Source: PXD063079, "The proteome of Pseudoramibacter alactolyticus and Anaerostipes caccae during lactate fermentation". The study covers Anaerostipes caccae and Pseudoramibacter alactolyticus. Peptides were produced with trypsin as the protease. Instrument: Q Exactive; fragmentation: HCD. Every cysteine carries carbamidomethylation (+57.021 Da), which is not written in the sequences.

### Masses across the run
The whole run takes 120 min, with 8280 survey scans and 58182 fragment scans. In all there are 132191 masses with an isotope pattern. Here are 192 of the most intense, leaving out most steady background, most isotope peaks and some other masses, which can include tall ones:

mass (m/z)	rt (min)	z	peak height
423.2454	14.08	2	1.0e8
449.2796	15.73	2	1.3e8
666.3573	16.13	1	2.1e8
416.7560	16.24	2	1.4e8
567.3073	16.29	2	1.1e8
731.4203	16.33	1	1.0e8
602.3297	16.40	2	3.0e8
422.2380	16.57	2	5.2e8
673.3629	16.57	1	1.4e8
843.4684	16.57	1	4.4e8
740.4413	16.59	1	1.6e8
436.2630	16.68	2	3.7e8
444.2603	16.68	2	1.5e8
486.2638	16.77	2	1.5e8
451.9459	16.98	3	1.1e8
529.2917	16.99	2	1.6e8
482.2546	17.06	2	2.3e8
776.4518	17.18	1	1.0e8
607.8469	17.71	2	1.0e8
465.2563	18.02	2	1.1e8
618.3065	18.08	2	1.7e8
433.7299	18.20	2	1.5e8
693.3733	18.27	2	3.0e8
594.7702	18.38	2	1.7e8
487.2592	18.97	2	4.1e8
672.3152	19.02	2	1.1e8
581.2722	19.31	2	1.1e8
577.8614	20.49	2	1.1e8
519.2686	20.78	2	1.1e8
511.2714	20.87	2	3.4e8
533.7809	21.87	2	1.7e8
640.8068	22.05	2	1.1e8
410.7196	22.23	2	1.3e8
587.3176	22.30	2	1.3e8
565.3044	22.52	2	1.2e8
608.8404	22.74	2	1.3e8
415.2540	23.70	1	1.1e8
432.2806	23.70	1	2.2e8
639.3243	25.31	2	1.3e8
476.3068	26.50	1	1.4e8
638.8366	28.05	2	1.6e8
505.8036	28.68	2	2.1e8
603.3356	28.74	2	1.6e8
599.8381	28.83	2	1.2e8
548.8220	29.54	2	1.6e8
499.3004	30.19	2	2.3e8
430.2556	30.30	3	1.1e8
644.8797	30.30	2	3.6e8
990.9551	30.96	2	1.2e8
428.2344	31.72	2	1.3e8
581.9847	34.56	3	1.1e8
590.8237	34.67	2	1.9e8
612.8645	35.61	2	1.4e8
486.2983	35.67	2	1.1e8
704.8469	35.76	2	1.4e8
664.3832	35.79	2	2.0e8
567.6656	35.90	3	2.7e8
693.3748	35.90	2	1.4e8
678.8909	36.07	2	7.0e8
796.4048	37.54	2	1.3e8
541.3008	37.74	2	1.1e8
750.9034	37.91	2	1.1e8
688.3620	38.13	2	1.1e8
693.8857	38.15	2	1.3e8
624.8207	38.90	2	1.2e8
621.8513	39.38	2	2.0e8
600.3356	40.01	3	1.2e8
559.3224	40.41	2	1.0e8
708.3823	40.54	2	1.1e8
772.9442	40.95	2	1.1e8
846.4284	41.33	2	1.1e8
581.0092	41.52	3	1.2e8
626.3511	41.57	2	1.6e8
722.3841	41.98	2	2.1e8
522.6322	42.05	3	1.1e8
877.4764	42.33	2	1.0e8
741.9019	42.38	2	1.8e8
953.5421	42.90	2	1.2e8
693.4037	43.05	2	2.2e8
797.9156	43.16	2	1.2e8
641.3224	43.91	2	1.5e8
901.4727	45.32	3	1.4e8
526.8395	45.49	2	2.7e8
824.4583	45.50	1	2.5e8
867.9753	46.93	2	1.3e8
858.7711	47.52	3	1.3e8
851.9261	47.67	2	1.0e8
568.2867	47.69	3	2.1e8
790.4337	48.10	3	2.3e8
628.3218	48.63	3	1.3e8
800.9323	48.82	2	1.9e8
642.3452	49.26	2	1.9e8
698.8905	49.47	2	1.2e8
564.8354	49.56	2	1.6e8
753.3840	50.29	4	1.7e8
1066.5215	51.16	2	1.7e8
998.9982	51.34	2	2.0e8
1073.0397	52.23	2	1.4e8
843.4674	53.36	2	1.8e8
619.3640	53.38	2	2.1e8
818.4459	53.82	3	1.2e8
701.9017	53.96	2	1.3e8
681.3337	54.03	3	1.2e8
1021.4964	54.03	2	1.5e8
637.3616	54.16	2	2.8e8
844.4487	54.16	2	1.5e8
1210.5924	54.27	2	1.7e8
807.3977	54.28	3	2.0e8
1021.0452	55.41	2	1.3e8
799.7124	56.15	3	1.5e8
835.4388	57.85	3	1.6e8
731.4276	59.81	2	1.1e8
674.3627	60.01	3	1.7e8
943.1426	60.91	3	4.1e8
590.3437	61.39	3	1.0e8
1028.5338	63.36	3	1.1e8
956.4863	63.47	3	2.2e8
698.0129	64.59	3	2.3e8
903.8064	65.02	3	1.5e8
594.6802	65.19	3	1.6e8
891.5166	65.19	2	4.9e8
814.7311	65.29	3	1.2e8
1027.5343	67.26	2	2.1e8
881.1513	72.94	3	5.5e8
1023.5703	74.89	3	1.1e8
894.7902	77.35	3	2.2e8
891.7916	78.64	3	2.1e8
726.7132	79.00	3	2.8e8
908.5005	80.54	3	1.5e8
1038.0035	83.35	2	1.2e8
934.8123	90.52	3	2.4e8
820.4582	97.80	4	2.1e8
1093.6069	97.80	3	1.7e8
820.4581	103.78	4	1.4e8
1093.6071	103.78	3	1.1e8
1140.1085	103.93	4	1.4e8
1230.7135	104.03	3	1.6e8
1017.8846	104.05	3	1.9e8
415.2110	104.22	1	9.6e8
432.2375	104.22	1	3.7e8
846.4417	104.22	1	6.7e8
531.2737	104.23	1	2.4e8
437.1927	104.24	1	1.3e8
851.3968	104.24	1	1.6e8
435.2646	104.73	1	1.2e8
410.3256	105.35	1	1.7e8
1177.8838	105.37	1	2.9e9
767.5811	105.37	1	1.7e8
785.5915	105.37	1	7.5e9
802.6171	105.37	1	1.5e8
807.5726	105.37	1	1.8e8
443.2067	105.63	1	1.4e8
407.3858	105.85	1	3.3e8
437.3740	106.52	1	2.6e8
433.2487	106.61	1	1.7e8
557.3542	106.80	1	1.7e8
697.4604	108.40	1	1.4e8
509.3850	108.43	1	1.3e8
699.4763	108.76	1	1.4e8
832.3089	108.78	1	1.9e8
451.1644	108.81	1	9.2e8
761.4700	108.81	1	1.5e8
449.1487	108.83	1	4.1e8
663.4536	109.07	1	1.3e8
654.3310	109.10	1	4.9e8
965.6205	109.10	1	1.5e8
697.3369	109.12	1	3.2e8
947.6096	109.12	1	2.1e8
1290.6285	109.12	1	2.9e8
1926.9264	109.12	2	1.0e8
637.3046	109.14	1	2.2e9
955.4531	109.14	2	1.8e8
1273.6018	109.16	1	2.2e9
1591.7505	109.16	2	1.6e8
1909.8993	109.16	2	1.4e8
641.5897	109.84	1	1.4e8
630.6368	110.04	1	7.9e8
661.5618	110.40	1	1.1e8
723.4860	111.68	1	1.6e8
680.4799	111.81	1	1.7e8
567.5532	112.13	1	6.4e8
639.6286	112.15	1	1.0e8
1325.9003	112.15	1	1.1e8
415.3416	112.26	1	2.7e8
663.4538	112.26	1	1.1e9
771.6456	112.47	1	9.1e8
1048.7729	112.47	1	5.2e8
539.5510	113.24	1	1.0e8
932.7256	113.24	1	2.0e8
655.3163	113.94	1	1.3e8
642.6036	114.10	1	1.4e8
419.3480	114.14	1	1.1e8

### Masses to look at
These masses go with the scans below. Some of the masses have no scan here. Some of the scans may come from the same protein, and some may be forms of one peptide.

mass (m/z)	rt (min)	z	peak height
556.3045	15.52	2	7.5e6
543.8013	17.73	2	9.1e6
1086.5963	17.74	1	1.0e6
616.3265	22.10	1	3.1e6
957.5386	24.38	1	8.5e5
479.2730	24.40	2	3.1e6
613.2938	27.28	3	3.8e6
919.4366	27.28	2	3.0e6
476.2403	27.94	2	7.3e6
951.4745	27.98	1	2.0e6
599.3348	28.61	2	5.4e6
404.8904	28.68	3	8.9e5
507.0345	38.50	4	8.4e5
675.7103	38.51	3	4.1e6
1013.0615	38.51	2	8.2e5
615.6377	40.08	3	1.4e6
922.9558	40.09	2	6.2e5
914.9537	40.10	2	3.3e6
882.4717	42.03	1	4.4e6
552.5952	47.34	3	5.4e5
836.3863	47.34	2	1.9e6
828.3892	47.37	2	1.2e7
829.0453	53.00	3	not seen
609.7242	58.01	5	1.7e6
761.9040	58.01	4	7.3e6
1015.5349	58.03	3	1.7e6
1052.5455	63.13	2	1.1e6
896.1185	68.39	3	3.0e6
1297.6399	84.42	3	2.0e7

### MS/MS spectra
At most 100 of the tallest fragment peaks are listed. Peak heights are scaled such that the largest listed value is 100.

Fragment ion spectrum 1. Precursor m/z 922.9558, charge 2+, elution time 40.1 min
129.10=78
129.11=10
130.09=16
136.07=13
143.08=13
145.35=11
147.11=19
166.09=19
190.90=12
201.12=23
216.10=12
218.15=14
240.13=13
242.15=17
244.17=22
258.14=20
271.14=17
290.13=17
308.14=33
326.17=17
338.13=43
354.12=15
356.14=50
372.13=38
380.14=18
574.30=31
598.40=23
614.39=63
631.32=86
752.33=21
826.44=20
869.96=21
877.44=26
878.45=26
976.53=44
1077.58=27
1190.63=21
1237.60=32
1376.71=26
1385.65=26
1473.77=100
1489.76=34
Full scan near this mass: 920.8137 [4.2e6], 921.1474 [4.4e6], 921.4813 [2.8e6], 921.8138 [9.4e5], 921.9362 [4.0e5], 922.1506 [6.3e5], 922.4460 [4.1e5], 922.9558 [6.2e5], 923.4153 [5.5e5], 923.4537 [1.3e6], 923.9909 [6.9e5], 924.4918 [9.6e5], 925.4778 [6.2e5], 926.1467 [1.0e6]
Fragment assignments: 147.11 is y1 +K | 218.15 is y2 +A | 574.30 is y5 +PCV | 631.32 is y6 +G | 877.44 is y8 +FV | 976.53 is y9 +V | 1077.58 is y10 +T | 1376.71 is y13 +DAL | 1473.77 is y14 +P | 372.13 is b3 +SM(ox)H | 129.10 is y1-H2O | 130.09 is y1-NH3 | 201.12 is y2-NH3 | 308.14 is b3-CH4SO | 354.12 is b3-H2O | 878.45 is y8 isotope
Match: SM(ox)HPDALTVFVGPCVAK 0.99

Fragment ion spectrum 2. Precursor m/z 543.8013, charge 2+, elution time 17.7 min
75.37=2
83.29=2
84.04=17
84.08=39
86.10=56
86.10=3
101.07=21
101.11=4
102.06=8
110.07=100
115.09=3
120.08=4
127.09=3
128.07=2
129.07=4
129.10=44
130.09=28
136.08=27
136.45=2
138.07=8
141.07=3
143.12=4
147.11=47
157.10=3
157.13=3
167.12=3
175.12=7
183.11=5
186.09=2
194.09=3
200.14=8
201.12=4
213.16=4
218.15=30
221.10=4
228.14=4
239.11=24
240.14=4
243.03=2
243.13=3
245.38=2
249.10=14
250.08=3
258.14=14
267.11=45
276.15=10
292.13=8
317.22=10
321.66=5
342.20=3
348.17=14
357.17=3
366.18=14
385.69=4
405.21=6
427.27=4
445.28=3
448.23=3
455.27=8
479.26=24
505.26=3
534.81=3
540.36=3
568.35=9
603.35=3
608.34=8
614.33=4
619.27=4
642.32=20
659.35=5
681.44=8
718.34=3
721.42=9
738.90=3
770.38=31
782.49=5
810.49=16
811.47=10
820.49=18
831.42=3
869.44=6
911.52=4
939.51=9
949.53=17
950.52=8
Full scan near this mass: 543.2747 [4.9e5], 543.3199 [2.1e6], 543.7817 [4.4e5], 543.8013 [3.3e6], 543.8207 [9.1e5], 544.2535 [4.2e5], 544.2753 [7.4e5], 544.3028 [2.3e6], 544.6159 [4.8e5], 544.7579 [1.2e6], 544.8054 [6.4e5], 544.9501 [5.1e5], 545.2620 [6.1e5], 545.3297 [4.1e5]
Fragment assignments: 147.11 is y1 +K | 218.15 is y2 +A | 317.22 is y3 +V | 445.28 is y4 +Q | 608.34 is y5 +Y | 721.42 is y6 +L | 820.49 is y7 +V | 949.53 is y8 +E | 267.11 is b2 +HE | 366.18 is b3 +V | 479.26 is b4 +L | 240.14 is b4++ | 642.32 is b5 +Y | 321.66 is b5++ | 770.38 is b6 +Q | 385.69 is b6++ | 129.10 is y1-H2O | 130.09 is y1-NH3 | 200.14 is y2-H2O | 201.12 is y2-NH3 | 427.27 is y4-H2O | 249.10 is b2-H2O | 348.17 is b3-H2O | 239.11 is a2 | 614.33 is a5 | 213.16 is internal-VL | 228.14 is internal-QV | 292.13 is internal-YQ | 342.20 is internal-EVL | 505.26 is internal-EVLY | 84.04 is imm. E-H2O | 84.08 is imm. K-NH3 | 86.10 is imm. L/I | 101.07 is imm. Q | 101.11 is imm. K | 102.06 is imm. E | 110.07 is imm. H | 136.08 is imm. Y
Match: HEVLYQVAK 0.99

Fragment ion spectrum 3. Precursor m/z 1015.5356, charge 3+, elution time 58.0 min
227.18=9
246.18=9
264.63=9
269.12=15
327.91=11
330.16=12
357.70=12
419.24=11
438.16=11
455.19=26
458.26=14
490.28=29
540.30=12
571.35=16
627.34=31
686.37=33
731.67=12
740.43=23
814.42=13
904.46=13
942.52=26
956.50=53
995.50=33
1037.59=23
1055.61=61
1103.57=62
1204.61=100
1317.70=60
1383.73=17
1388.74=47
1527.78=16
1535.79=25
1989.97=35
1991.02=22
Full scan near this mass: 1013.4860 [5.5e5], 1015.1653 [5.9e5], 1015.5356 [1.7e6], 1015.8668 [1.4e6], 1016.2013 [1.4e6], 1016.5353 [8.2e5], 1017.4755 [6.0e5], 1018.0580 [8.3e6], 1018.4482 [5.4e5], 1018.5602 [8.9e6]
Fragment assignments: 419.24 is y3 +LMR | 490.28 is y4 +A | 627.34 is y5 +H | 740.43 is y6 +L | 956.50 is y8 +SE | 1103.57 is y9 +F | 1204.61 is y10 +T | 1317.70 is y11 +L | 1388.74 is y12 +A | 1535.79 is y13 +F | 1989.97 is y18 | 995.50 is y18++ | 458.26 is b4 | 571.35 is b5 +I | 686.37 is b6 +D | 814.42 is b7 +Q | 942.52 is b8 +K | 1055.61 is b9 +I | 1037.59 is b9-H2O | 227.18 is internal-II | 269.12 is internal-PGN | 455.19 is internal-PGNAD
Match: KSEIIDQKIPGNADFALTFSELHALMR 0.99

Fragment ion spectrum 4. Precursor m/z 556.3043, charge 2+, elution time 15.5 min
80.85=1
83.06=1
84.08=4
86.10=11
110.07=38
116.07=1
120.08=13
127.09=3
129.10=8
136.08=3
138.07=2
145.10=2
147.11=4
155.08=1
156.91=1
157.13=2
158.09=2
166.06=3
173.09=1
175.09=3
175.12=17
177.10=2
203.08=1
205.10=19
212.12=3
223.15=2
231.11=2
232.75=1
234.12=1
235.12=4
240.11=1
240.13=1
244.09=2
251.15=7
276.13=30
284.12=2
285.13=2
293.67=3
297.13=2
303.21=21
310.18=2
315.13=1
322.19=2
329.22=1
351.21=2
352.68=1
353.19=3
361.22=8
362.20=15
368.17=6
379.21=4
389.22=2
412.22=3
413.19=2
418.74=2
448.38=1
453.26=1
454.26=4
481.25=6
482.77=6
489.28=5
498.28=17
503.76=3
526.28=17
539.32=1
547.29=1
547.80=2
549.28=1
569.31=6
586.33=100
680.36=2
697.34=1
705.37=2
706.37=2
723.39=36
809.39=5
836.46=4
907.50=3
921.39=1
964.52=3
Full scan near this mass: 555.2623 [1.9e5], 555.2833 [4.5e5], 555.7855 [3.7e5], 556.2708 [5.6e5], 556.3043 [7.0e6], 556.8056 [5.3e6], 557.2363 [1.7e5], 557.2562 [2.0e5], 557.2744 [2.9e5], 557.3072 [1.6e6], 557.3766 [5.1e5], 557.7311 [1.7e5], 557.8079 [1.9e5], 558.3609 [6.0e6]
Fragment assignments: 175.12 is y1 +R | 303.21 is y2 +K | 489.28 is y4 +GE | 586.33 is y5 +P | 293.67 is y5++ | 723.39 is y6 +H | 362.20 is y6++ | 836.46 is y7 +I | 418.74 is y7++ | 907.50 is y8 +A | 454.26 is y8++ | 482.77 is y9++ +G | 205.10 is b2 +FG | 276.13 is b3 +A | 389.22 is b4 +I | 526.28 is b5 +H | 680.36 is b7 +PG | 809.39 is b8 +E | 158.09 is y1-NH3 | 569.31 is y5-NH3 | 705.37 is y6-H2O | 706.37 is y6-NH3 | 353.19 is y6-H2O++ | 177.10 is a2 | 361.22 is a4 | 498.28 is a5 | 547.29 is precursor-H2O++ | 127.09 is internal-PG-CO | 155.08 is internal-PG | 223.15 is internal-IH-CO | 235.12 is internal-HP | 251.15 is internal-IH | 284.12 is internal-PGE | 322.19 is internal-AIH | 379.21 is internal-GAIH | 412.22 is internal-PGEK | 84.08 is imm. K-NH3 | 86.10 is imm. L/I | 110.07 is imm. H | 120.08 is imm. F | 547.80 is precursor-H2O++ isotope
Match: FGAIHPGEKR 0.99

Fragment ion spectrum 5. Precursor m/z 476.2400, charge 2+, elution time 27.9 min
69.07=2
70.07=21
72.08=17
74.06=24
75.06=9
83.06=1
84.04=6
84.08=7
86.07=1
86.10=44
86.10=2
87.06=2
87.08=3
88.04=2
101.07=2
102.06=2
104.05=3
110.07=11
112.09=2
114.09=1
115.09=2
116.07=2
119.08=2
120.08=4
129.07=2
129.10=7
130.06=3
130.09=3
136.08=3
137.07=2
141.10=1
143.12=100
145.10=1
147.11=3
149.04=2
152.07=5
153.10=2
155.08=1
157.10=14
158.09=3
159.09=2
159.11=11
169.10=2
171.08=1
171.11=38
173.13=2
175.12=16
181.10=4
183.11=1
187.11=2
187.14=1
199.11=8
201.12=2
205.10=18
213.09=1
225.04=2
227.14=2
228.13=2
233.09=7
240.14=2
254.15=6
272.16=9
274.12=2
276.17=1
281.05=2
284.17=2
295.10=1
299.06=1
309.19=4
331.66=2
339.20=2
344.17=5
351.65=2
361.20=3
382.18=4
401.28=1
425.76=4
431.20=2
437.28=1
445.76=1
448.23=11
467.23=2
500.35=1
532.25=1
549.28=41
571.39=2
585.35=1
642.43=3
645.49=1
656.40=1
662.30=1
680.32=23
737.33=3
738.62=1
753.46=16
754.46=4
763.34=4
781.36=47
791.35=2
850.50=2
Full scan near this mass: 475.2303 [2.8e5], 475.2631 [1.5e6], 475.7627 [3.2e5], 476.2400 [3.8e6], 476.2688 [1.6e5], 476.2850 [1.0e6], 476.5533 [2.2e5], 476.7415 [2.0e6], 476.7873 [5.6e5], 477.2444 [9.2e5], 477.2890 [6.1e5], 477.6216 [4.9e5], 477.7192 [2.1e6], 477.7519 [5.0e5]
Fragment assignments: 175.12 is y1 +R | 361.20 is y2 +W | 448.23 is y3 +S | 549.28 is y4 +T | 680.32 is y5 +M | 781.36 is y6 +T | 171.11 is b2 +GI | 272.16 is b3 +T | 158.09 is y1-NH3 | 344.17 is y2-NH3 | 431.20 is y3-NH3 | 532.25 is y4-NH3 | 662.30 is y5-H2O | 331.66 is y5-H2O++ | 382.18 is y6-H2O++ | 153.10 is b2-H2O | 254.15 is b3-H2O | 143.12 is a2 | 467.23 is precursor-H2O++ | 205.10 is internal-TM-CO | 233.09 is internal-TM | 274.12 is internal-SW | 74.06 is imm. T | 86.10 is imm. L/I | 104.05 is imm. M | 112.09 is imm. R-NH3 | 159.09 is imm. W
Match: GITMTSWR 0.99

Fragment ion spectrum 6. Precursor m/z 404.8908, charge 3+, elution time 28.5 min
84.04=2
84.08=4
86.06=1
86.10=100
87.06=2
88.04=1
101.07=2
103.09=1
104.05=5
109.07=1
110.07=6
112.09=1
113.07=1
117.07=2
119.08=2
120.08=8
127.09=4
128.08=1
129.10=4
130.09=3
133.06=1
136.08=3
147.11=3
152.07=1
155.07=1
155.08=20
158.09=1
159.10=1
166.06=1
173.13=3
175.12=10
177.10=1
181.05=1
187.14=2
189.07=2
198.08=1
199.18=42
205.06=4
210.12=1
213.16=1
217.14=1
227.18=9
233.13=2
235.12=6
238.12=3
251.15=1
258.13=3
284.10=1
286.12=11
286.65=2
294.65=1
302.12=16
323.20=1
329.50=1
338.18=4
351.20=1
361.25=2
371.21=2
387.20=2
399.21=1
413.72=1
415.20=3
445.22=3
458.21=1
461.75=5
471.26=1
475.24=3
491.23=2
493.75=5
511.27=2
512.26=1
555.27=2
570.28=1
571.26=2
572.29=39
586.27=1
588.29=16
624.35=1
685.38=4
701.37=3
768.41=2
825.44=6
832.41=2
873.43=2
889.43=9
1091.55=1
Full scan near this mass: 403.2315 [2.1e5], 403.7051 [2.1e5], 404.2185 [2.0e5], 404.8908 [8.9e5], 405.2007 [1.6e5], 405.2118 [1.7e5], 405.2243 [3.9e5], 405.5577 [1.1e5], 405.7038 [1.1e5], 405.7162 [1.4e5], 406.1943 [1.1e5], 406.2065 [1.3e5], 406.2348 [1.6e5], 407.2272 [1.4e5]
Fragment assignments: 175.12 is y1 +R | 338.18 is y2 +Y | 475.24 is y3 +H | 572.29 is y4 +P | 286.65 is y4++ | 685.38 is y5 +I | 832.41 is y6 +M(ox) | 889.43 is y7 +G | 445.22 is y7++ | 493.75 is y8++ +P | 329.50 is y8+++ | 227.18 is b2 +II | 158.09 is y1-NH3 | 458.21 is y3-NH3 | 555.27 is y4-NH3 | 825.44 is y7-CH4SO | 461.75 is y8-CH4SO++ | 199.18 is a2 | 127.09 is internal-PG-CO | 155.08 is internal-PG | 205.06 is internal-GM(ox) | 235.12 is internal-PH | 302.12 is internal-PGM(ox) | 415.20 is internal-IPGM(ox) | 86.10 is imm. L/I | 104.05 is imm. M | 110.07 is imm. H | 112.09 is imm. R-NH3 | 136.08 is imm. Y
Match: IIPGM(ox)IPHYR 0.99

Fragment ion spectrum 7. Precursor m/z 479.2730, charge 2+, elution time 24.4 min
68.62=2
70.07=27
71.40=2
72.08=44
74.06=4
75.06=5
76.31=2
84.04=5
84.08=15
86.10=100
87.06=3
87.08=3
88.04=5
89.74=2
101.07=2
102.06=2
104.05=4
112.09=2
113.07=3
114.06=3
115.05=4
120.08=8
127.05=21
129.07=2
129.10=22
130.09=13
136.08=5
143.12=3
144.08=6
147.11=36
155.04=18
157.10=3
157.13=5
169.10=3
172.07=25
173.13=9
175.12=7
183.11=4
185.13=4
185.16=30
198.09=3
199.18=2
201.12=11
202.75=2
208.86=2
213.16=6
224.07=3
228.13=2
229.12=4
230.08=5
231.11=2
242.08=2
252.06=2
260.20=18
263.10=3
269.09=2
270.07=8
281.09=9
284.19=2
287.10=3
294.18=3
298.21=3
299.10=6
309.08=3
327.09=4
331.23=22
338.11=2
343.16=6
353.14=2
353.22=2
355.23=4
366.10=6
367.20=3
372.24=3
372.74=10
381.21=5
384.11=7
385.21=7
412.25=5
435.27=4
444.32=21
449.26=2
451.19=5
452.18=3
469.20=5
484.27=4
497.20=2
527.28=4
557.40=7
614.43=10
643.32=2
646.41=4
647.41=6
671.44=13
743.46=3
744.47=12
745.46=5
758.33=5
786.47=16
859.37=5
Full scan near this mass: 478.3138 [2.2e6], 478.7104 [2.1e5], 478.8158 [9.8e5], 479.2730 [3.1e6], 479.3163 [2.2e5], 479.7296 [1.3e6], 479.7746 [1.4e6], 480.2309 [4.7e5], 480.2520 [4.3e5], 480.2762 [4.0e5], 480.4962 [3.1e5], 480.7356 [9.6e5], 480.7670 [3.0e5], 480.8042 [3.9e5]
Fragment assignments: 147.11 is y1 +K | 260.20 is y2 +L | 331.23 is y3 +A | 444.32 is y4 +I | 557.40 is y5 +I | 614.43 is y6 +G | 671.44 is y7 +G | 786.47 is y8 +D | 172.07 is b2 +GN | 287.10 is b3 +D | 129.10 is y1-H2O | 130.09 is y1-NH3 | 155.04 is b2-NH3 | 269.09 is b3-H2O | 270.07 is b3-NH3 | 327.09 is b4-NH3 | 384.11 is b5-NH3 | 497.20 is b6-NH3 | 144.08 is a2 | 115.05 is internal-GG | 157.13 is internal-IA-CO | 185.13 is internal-IA | 228.13 is internal-GGI | 230.08 is internal-ND | 284.19 is internal-GII | 298.21 is internal-IIA | 343.16 is internal-DGGI | 355.23 is internal-GIIA | 84.08 is imm. K-NH3 | 86.10 is imm. L/I | 87.06 is imm. N | 88.04 is imm. D
Match: GNDGGIIALK 0.99

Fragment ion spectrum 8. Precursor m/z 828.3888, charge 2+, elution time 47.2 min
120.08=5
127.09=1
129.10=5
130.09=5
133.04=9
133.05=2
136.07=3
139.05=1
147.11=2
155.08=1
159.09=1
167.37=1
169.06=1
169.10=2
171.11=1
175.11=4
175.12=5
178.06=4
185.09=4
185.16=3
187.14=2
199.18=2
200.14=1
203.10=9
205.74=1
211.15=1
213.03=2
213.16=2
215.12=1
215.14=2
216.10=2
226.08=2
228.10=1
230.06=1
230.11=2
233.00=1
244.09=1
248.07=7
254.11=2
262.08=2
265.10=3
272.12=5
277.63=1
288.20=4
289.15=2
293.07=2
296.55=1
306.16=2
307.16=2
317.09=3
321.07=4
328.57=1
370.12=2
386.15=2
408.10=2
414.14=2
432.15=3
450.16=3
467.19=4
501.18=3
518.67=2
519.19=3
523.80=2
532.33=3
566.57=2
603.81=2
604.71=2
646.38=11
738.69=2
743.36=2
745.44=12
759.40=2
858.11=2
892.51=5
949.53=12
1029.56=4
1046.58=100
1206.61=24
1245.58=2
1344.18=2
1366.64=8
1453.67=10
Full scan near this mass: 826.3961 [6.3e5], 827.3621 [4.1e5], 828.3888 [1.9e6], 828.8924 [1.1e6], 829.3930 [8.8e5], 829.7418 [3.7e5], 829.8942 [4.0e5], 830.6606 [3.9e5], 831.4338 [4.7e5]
Fragment assignments: 175.12 is y1 +R | 288.20 is y2 +L | 532.33 is y4 +MI | 646.38 is y5 +N | 745.44 is y6 +V | 892.51 is y7 +F | 949.53 is y8 +G | 1046.58 is y9 +P | 523.80 is y9++ | 1206.61 is y10 +C | 603.81 is y10++ | 1366.64 is y11 +C | 1453.67 is y12 +S | 203.10 is b2 +TT | 450.16 is b4 +SC | 1029.56 is y9-NH3 | 185.09 is b2-H2O | 272.12 is b3-H2O | 432.15 is b4-H2O | 175.11 is a2 | 127.09 is internal-PG-CO | 155.08 is internal-PG | 248.07 is internal-SC | 293.07 is internal-CC-CO | 321.07 is internal-CC | 408.10 is internal-SCC | 120.08 is imm. F | 133.04 is imm. C(cam)
Match: TTSCCPGFVNMILR 0.99

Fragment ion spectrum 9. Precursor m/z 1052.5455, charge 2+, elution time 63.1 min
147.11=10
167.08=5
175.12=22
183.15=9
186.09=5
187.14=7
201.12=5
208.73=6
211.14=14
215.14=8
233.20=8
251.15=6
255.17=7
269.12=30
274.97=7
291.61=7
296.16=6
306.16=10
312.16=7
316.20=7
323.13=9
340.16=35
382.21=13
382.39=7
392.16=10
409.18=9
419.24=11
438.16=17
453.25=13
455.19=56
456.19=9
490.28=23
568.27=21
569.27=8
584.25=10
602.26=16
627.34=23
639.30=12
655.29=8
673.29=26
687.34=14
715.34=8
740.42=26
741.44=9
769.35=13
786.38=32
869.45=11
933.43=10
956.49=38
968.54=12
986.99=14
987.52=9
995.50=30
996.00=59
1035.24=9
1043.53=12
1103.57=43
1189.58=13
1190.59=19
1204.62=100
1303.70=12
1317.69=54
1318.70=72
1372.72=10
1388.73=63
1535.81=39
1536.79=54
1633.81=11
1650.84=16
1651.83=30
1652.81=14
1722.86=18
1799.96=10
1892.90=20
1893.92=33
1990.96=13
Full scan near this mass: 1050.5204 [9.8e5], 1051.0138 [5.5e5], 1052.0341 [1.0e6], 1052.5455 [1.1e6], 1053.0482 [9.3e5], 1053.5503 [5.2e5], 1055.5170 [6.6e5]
Fragment assignments: 175.12 is y1 +R | 306.16 is y2 +M | 419.24 is y3 +L | 490.28 is y4 +A | 627.34 is y5 +H | 740.42 is y6 +L | 956.49 is y8 +SE | 1103.57 is y9 +F | 1204.62 is y10 +T | 1317.69 is y11 +L | 1388.73 is y12 +A | 1535.81 is y13 +F | 1650.84 is y14 +D | 1892.90 is y17 +GNA | 995.50 is y18++ +P | 211.14 is b2 +IP | 382.21 is b4 +GN | 453.25 is b5 +A | 568.27 is b6 +D | 715.34 is b7 +F | 786.38 is b8 +A | 1633.81 is y14-NH3 | 986.99 is y18-NH3++ | 769.35 is b8-NH3 | 183.15 is a2 | 687.34 is a7 | 1043.53 is precursor-NH3++ | 186.09 is internal-NA | 187.14 is internal-LT-CO | 215.14 is internal-LT | 269.12 is internal-PGN | 340.16 is internal-PGNA | 455.19 is internal-PGNAD | 602.26 is internal-PGNADF | 996.00 is y18++ isotope | 1318.70 is y11 isotope | 1651.83 is y14 isotope | 1893.92 is y17 isotope
Match: IPGNADFALTFSELHALMR as its M+1 isotope 0.99

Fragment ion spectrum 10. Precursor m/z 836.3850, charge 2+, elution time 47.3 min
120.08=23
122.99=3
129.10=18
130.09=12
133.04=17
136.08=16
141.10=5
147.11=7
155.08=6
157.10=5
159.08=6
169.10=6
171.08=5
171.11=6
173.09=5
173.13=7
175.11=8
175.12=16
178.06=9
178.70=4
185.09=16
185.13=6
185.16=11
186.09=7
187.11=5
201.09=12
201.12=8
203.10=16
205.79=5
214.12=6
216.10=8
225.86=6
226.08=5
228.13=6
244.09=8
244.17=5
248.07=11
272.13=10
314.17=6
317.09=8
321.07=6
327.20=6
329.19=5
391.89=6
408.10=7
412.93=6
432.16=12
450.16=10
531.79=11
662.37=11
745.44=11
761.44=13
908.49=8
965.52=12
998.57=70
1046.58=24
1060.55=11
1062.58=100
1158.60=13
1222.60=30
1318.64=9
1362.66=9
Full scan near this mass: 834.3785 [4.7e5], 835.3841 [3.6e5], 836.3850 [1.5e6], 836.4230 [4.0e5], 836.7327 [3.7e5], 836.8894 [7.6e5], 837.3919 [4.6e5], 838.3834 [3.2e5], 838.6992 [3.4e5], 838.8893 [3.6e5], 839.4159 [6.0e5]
Compared with scan 8, this peptide measures about 15.99 Da heavier. The peaks in common include scan 8's b2, b4 and y1. Moved by the same mass: that scan's y5 to 662.37, y6 to 761.44, y7 to 908.49, y8 to 965.52, y9 to 1062.58.
Fragment assignments: 175.12 is y1 +R | 662.37 is y5 | 761.44 is y6 +V | 908.49 is y7 +F | 965.52 is y8 +G | 1062.58 is y9 +P | 531.79 is y9++ | 1222.60 is y10 +C | 203.10 is b2 +TT | 450.16 is b4 +SC | 998.57 is y9-CH4SO | 1158.60 is y10-CH4SO | 1318.64 is y11-CH4SO | 185.09 is b2-H2O | 272.13 is b3-H2O | 432.16 is b4-H2O | 175.11 is a2 | 155.08 is internal-PG | 214.12 is internal-VN | 248.07 is internal-SC | 321.07 is internal-CC | 408.10 is internal-SCC | 120.08 is imm. F | 133.04 is imm. C(cam)
Match: TTSCCPGFVNM(ox)ILR 0.99

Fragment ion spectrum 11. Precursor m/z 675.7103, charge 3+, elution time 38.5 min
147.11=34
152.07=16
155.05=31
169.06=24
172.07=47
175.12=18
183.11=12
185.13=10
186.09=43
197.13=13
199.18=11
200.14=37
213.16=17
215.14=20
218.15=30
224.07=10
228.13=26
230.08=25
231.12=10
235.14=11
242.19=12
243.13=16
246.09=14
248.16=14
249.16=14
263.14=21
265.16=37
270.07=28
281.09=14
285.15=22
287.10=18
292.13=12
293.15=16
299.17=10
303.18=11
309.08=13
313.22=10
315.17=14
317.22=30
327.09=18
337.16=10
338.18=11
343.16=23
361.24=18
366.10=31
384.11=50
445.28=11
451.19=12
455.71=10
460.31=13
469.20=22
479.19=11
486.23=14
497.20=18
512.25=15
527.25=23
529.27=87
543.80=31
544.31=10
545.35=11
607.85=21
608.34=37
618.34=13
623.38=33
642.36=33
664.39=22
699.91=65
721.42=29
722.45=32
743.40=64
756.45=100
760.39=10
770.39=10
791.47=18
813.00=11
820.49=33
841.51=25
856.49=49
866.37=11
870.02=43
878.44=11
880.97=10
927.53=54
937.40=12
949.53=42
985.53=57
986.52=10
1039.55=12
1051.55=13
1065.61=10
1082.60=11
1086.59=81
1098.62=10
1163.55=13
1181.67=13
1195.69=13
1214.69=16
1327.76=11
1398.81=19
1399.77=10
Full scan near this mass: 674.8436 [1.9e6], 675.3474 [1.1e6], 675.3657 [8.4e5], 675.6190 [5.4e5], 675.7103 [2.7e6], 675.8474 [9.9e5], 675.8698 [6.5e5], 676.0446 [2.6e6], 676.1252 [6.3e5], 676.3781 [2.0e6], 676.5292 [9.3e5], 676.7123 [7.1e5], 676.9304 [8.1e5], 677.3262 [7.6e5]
Compared with scan 2, this peptide measures about 938.52 Da heavier. The peaks in common include that scan's y1, y2, y3, y4, y5, y6, y7 and y8.
Fragment assignments: 147.11 is y1 +K | 218.15 is y2 +A | 317.22 is y3 +V | 445.28 is y4 +Q | 608.34 is y5 +Y | 721.42 is y6 +L | 820.49 is y7 +V | 949.53 is y8 +E | 1086.59 is y9 +H | 543.80 is y9++ | 1214.69 is y10 +K | 607.85 is y10++ | 1327.76 is y11 +L | 664.39 is y11++ | 1398.81 is y12 +A | 699.91 is y12++ | 756.45 is y13++ +I | 813.00 is y14++ +I | 841.51 is y15++ +G | 870.02 is y16++ +G | 927.53 is y17++ +D | 172.07 is b2 +GN | 287.10 is b3 +D | 200.14 is y2-H2O | 155.05 is b2-NH3 | 270.07 is b3-NH3 | 327.09 is b4-NH3 | 384.11 is b5-NH3 | 497.20 is b6-NH3 | 1399.77 is b14-H2O | 185.13 is internal-IA | 213.16 is internal-VL | 228.13 is internal-QV | 230.08 is internal-ND | 242.19 is internal-LK | 292.13 is internal-YQ | 299.17 is internal-QVA | 313.22 is internal-ALK | 343.16 is internal-DGGI
Match: GNDGGIIALKHEVLYQVAK 0.99

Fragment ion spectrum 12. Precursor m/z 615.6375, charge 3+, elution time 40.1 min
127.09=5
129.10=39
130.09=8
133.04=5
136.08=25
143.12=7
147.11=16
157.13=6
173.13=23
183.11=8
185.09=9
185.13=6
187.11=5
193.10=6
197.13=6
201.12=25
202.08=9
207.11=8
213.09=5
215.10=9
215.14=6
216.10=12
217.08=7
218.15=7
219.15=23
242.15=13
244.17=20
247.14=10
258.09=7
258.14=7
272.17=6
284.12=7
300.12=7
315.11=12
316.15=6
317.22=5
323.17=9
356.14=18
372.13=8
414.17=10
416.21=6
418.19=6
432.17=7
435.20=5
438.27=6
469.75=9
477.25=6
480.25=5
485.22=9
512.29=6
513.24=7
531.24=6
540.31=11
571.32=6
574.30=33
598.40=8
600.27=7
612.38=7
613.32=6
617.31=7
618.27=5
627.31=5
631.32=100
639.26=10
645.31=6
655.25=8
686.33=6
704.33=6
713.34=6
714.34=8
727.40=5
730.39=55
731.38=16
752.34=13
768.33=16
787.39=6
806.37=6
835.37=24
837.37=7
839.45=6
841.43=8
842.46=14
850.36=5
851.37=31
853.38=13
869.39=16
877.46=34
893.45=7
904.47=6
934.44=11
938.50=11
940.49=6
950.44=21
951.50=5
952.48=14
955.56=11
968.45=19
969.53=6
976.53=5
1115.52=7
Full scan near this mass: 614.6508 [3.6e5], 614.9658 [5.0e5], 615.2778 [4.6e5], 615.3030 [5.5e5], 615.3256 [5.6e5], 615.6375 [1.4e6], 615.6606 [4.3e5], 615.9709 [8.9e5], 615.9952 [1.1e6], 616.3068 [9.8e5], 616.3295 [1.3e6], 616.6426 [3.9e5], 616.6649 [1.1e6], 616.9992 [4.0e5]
Same neutral mass as scan 1, at another charge and at about the same time. Recurring here: scan 1's b3, y1, y2, y5, y6, y8 and y9.
Fragment assignments: 147.11 is y1 +K | 218.15 is y2 +A | 317.22 is y3 +V | 477.25 is y4 +C | 574.30 is y5 +P | 631.32 is y6 +G | 730.39 is y7 +V | 877.46 is y8 +F | 976.53 is y9 +V | 372.13 is b3 +SM(ox)H | 655.25 is b6 +PDA | 768.33 is b7 +L | 869.39 is b8 +T | 435.20 is b8++ | 968.45 is b9 +V | 1115.52 is b10 +F | 129.10 is y1-H2O | 130.09 is y1-NH3 | 201.12 is y2-NH3 | 704.33 is b7-CH4SO | 851.37 is b8-H2O | 950.44 is b9-H2O | 627.31 is b12-H2O++ | 284.12 is internal-PDA | 315.11 is internal-GPC | 133.04 is imm. C(cam)
Match: SM(ox)HPDALTVFVGPCVAK 0.99

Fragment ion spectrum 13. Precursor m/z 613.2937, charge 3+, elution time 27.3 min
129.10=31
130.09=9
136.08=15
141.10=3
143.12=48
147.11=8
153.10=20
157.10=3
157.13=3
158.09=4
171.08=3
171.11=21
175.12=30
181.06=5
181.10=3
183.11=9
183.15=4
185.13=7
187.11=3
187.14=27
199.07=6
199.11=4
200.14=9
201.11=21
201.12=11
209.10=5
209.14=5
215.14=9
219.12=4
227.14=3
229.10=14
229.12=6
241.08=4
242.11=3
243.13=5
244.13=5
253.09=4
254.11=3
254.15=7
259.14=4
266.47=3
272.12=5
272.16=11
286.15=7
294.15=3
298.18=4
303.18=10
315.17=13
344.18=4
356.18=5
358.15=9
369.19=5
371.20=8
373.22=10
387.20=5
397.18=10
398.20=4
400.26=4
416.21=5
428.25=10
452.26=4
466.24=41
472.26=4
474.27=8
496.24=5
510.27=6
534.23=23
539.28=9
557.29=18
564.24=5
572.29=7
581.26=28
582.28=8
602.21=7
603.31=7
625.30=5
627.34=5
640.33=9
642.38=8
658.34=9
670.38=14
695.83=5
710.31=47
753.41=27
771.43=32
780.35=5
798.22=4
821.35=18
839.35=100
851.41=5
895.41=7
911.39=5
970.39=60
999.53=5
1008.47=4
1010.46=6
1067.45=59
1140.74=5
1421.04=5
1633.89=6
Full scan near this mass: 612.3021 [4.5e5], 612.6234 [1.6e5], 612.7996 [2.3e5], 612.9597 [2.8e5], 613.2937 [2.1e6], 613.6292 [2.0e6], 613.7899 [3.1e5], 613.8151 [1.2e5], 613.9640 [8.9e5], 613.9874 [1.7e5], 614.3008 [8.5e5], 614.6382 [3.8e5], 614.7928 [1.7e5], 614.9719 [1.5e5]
Fragment assignments: 175.12 is y1 +R | 303.18 is y2 +Q | 466.24 is y3 +Y | 581.26 is y4 +D | 710.31 is y5 +E | 839.35 is y6 +E | 970.39 is y7 +M | 1067.45 is y8 +P | 534.23 is y8++ | 200.14 is b2 +AK | 315.17 is b3 +D | 428.25 is b4 +I | 557.29 is b5 +E | 670.38 is b6 +L | 771.43 is b7 +T | 158.09 is y1-NH3 | 286.15 is y2-NH3 | 564.24 is y4-NH3 | 821.35 is y6-H2O | 183.11 is b2-NH3 | 539.28 is b5-H2O | 753.41 is b7-H2O | 642.38 is a6 | 171.11 is internal-TP-CO | 181.10 is internal-TP-H2O | 187.14 is internal-LT-CO | 199.11 is internal-TP | 201.11 is internal-PM-CO | 201.12 is internal-DI-CO | 215.14 is internal-LT | 229.10 is internal-PM | 229.12 is internal-DI | 243.13 is internal-IE | 244.13 is internal-KD | 344.18 is internal-ELT | 602.21 is internal-PMEED | 136.08 is imm. Y
Match: AKDIELTPMEEDYQR 0.99

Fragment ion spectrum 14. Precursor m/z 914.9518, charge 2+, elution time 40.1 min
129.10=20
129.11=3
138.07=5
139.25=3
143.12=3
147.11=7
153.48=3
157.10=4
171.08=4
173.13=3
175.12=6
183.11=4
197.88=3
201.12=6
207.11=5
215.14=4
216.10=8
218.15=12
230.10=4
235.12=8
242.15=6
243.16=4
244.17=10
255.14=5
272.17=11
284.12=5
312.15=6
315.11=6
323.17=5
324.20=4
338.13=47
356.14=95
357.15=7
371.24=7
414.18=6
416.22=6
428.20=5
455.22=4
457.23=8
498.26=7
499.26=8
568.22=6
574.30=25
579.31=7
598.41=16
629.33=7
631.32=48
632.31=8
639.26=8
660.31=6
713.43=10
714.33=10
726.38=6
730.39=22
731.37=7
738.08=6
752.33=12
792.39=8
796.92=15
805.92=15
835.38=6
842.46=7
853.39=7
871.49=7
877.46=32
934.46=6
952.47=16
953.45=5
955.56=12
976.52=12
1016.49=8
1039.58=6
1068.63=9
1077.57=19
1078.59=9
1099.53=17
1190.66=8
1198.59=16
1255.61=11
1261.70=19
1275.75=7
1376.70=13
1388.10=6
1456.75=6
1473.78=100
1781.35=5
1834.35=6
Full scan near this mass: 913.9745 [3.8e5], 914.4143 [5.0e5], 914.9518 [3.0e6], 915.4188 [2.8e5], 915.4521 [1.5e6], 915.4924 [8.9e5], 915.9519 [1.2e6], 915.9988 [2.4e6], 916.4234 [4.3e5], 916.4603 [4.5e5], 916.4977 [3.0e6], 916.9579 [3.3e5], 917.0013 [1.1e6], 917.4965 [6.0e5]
Against scan 12, this peptide measures about 16.00 Da lighter. Recurring here: scan 12's y1, y2, y5, y6, y7, y8 and y9. Shifted by that mass: that scan's b3 to 356.14, b6 to 639.26, b7 to 752.33, b8 to 853.39, b10 to 1099.53.
Fragment assignments: 147.11 is y1 +K | 218.15 is y2 +A | 574.30 is y5 +PCV | 631.32 is y6 +G | 730.39 is y7 +V | 877.46 is y8 +F | 976.52 is y9 +V | 1077.57 is y10 +T | 1190.66 is y11 +L | 1261.70 is y12 +A | 1376.70 is y13 +D | 1473.78 is y14 +P | 805.92 is y15++ +H | 356.14 is b3 +SMH | 568.22 is b5 +PD | 639.26 is b6 +A | 752.33 is b7 +L | 853.39 is b8 +T | 1099.53 is b10 +VF | 1198.59 is b11 +V | 1255.61 is b12 +G | 129.10 is y1-H2O | 201.12 is y2-NH3 | 1456.75 is y14-NH3 | 796.92 is y15-H2O++ | 338.13 is b3-H2O | 835.38 is b8-H2O | 934.46 is b9-H2O | 157.10 is internal-VG | 215.14 is internal-LT | 235.12 is internal-HP | 284.12 is internal-PDA | 315.11 is internal-GPC | 414.18 is internal-VGPC | 498.26 is internal-PDALT
Match: SMHPDALTVFVGPCVAK 0.90

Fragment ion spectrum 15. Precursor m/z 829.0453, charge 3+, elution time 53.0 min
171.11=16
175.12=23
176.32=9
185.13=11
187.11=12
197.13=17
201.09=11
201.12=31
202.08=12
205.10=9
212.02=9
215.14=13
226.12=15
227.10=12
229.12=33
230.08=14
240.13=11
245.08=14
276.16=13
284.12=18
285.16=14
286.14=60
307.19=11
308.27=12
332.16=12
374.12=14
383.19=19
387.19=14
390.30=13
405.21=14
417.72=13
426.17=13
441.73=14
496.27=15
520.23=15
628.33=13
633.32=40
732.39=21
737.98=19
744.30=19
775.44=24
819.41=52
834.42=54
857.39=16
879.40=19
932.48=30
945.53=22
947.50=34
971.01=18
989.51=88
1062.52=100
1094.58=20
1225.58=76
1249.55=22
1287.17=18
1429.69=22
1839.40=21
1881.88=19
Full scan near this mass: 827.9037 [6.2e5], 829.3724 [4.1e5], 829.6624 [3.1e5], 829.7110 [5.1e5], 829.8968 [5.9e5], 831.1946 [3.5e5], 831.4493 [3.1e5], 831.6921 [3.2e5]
Fragment assignments: 276.16 is y2 +EK | 520.23 is y4 +DE | 633.32 is y5 +I | 732.39 is y6 +V | 819.41 is y7 +S | 932.48 is y8 +L | 989.51 is y9 +G | 1062.52 is y19++ | 202.08 is b2 +NS | 744.30 is b7 | 857.39 is b8 +L | 387.19 is y3-H2O | 286.14 is internal-VDA | 374.12 is internal-DEE | 383.19 is internal-PVDA
Match: NSCPVDALTYDEMGLSVIDEEK 0.99

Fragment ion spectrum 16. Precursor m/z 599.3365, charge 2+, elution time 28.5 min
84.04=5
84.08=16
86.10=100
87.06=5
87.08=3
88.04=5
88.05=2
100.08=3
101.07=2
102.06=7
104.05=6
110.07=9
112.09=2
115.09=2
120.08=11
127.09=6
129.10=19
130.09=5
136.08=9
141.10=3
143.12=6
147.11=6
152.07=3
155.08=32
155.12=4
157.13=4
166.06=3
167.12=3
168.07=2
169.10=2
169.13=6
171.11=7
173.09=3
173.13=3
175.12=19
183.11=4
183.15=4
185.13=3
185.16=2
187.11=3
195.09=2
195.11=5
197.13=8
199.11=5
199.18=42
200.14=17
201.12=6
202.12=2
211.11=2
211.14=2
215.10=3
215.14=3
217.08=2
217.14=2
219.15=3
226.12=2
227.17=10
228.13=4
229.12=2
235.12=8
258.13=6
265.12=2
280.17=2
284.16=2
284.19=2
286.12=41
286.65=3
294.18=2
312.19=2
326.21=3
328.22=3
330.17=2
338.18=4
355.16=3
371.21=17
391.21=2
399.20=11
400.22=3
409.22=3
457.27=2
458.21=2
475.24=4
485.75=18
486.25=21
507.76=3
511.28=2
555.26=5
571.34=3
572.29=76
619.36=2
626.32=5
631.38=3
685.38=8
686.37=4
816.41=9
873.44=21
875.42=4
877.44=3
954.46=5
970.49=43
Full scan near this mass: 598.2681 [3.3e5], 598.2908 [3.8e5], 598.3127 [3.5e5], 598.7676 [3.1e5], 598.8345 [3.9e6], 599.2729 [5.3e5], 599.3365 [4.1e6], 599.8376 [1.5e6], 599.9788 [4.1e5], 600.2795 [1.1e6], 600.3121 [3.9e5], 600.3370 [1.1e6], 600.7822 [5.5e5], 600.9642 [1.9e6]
Fragment assignments: 175.12 is y1 +R | 338.18 is y2 +Y | 475.24 is y3 +H | 572.29 is y4 +P | 685.38 is y5 +I | 816.41 is y6 +M | 873.44 is y7 +G | 970.49 is y8 +P | 485.75 is y8++ | 227.17 is b2 +II | 458.21 is y3-NH3 | 555.26 is y4-NH3 | 199.18 is a2 | 127.09 is internal-PG-CO | 155.08 is internal-PG | 183.15 is internal-IP-CO | 211.14 is internal-IP | 235.12 is internal-PH | 286.12 is internal-PGM | 399.20 is internal-IPGM | 86.10 is imm. L/I | 104.05 is imm. M | 110.07 is imm. H | 112.09 is imm. R-NH3 | 136.08 is imm. Y | 486.25 is y8++ isotope
Match: IIPGMIPHYR as its M+1 isotope 0.99

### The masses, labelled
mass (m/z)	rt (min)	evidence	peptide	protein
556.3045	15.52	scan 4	FGAIHPGEKR	4Fe-4S binding domain protein (E6MIJ6)
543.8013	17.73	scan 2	HEVLYQVAK	4Fe-4S binding domain protein (E6MIJ6)
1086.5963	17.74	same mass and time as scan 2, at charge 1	HEVLYQVAK	4Fe-4S binding domain protein (E6MIJ6)
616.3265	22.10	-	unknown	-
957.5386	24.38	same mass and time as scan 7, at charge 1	GNDGGIIALK	4Fe-4S binding domain protein (E6MIJ6)
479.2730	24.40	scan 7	GNDGGIIALK	4Fe-4S binding domain protein (E6MIJ6)
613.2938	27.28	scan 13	AKDIELTPMEEDYQR	4Fe-4S binding domain protein (E6MIJ6)
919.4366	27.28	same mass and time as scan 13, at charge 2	AKDIELTPMEEDYQR	4Fe-4S binding domain protein (E6MIJ6)
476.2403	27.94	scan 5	GITMTSWR	4Fe-4S binding domain protein (E6MIJ6)
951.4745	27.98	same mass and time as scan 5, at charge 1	GITMTSWR	4Fe-4S binding domain protein (E6MIJ6)
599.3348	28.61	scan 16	IIPGMIPHYR as its M+1 isotope	4Fe-4S binding domain protein (E6MIJ6)
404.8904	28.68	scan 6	IIPGM(ox)IPHYR	4Fe-4S binding domain protein (E6MIJ6)
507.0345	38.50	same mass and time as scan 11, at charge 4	GNDGGIIALKHEVLYQVAK	4Fe-4S binding domain protein (E6MIJ6)
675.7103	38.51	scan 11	GNDGGIIALKHEVLYQVAK	4Fe-4S binding domain protein (E6MIJ6)
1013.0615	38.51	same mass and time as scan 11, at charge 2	GNDGGIIALKHEVLYQVAK	4Fe-4S binding domain protein (E6MIJ6)
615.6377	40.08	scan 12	SM(ox)HPDALTVFVGPCVAK	4Fe-4S binding domain protein (E6MIJ6)
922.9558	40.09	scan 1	SM(ox)HPDALTVFVGPCVAK	4Fe-4S binding domain protein (E6MIJ6)
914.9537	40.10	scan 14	SMHPDALTVFVGPCVAK	4Fe-4S binding domain protein (E6MIJ6)
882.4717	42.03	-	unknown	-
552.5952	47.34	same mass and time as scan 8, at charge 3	TTSCCPGFVNMILR	4Fe-4S binding domain protein (E6MIJ6)
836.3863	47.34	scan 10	TTSCCPGFVNM(ox)ILR	4Fe-4S binding domain protein (E6MIJ6)
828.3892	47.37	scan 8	TTSCCPGFVNMILR	4Fe-4S binding domain protein (E6MIJ6)
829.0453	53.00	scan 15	NSCPVDALTYDEMGLSVIDEEK	4Fe-4S binding domain protein (E6MIJ6)
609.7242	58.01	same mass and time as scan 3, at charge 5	KSEIIDQKIPGNADFALTFSELHALMR	4Fe-4S binding domain protein (E6MIJ6)
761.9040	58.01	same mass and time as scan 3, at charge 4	KSEIIDQKIPGNADFALTFSELHALMR	4Fe-4S binding domain protein (E6MIJ6)
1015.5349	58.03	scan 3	KSEIIDQKIPGNADFALTFSELHALMR	4Fe-4S binding domain protein (E6MIJ6)
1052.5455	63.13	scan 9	IPGNADFALTFSELHALMR as its M+1 isotope	4Fe-4S binding domain protein (E6MIJ6)
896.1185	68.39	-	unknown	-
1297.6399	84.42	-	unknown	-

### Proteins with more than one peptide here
- Scans 1, 2, 3, 4, 5, 6, 7, 8, 9, 10, 11, 12, 13, 14, 15 and 16: 12 peptides of 4Fe-4S binding domain protein (HMP0721_1831, E6MIJ6). These scans cover residues 2-20, 38-47, 113-122, 154-175, 225-232, 272-285 and 310-368 of its 493 residues.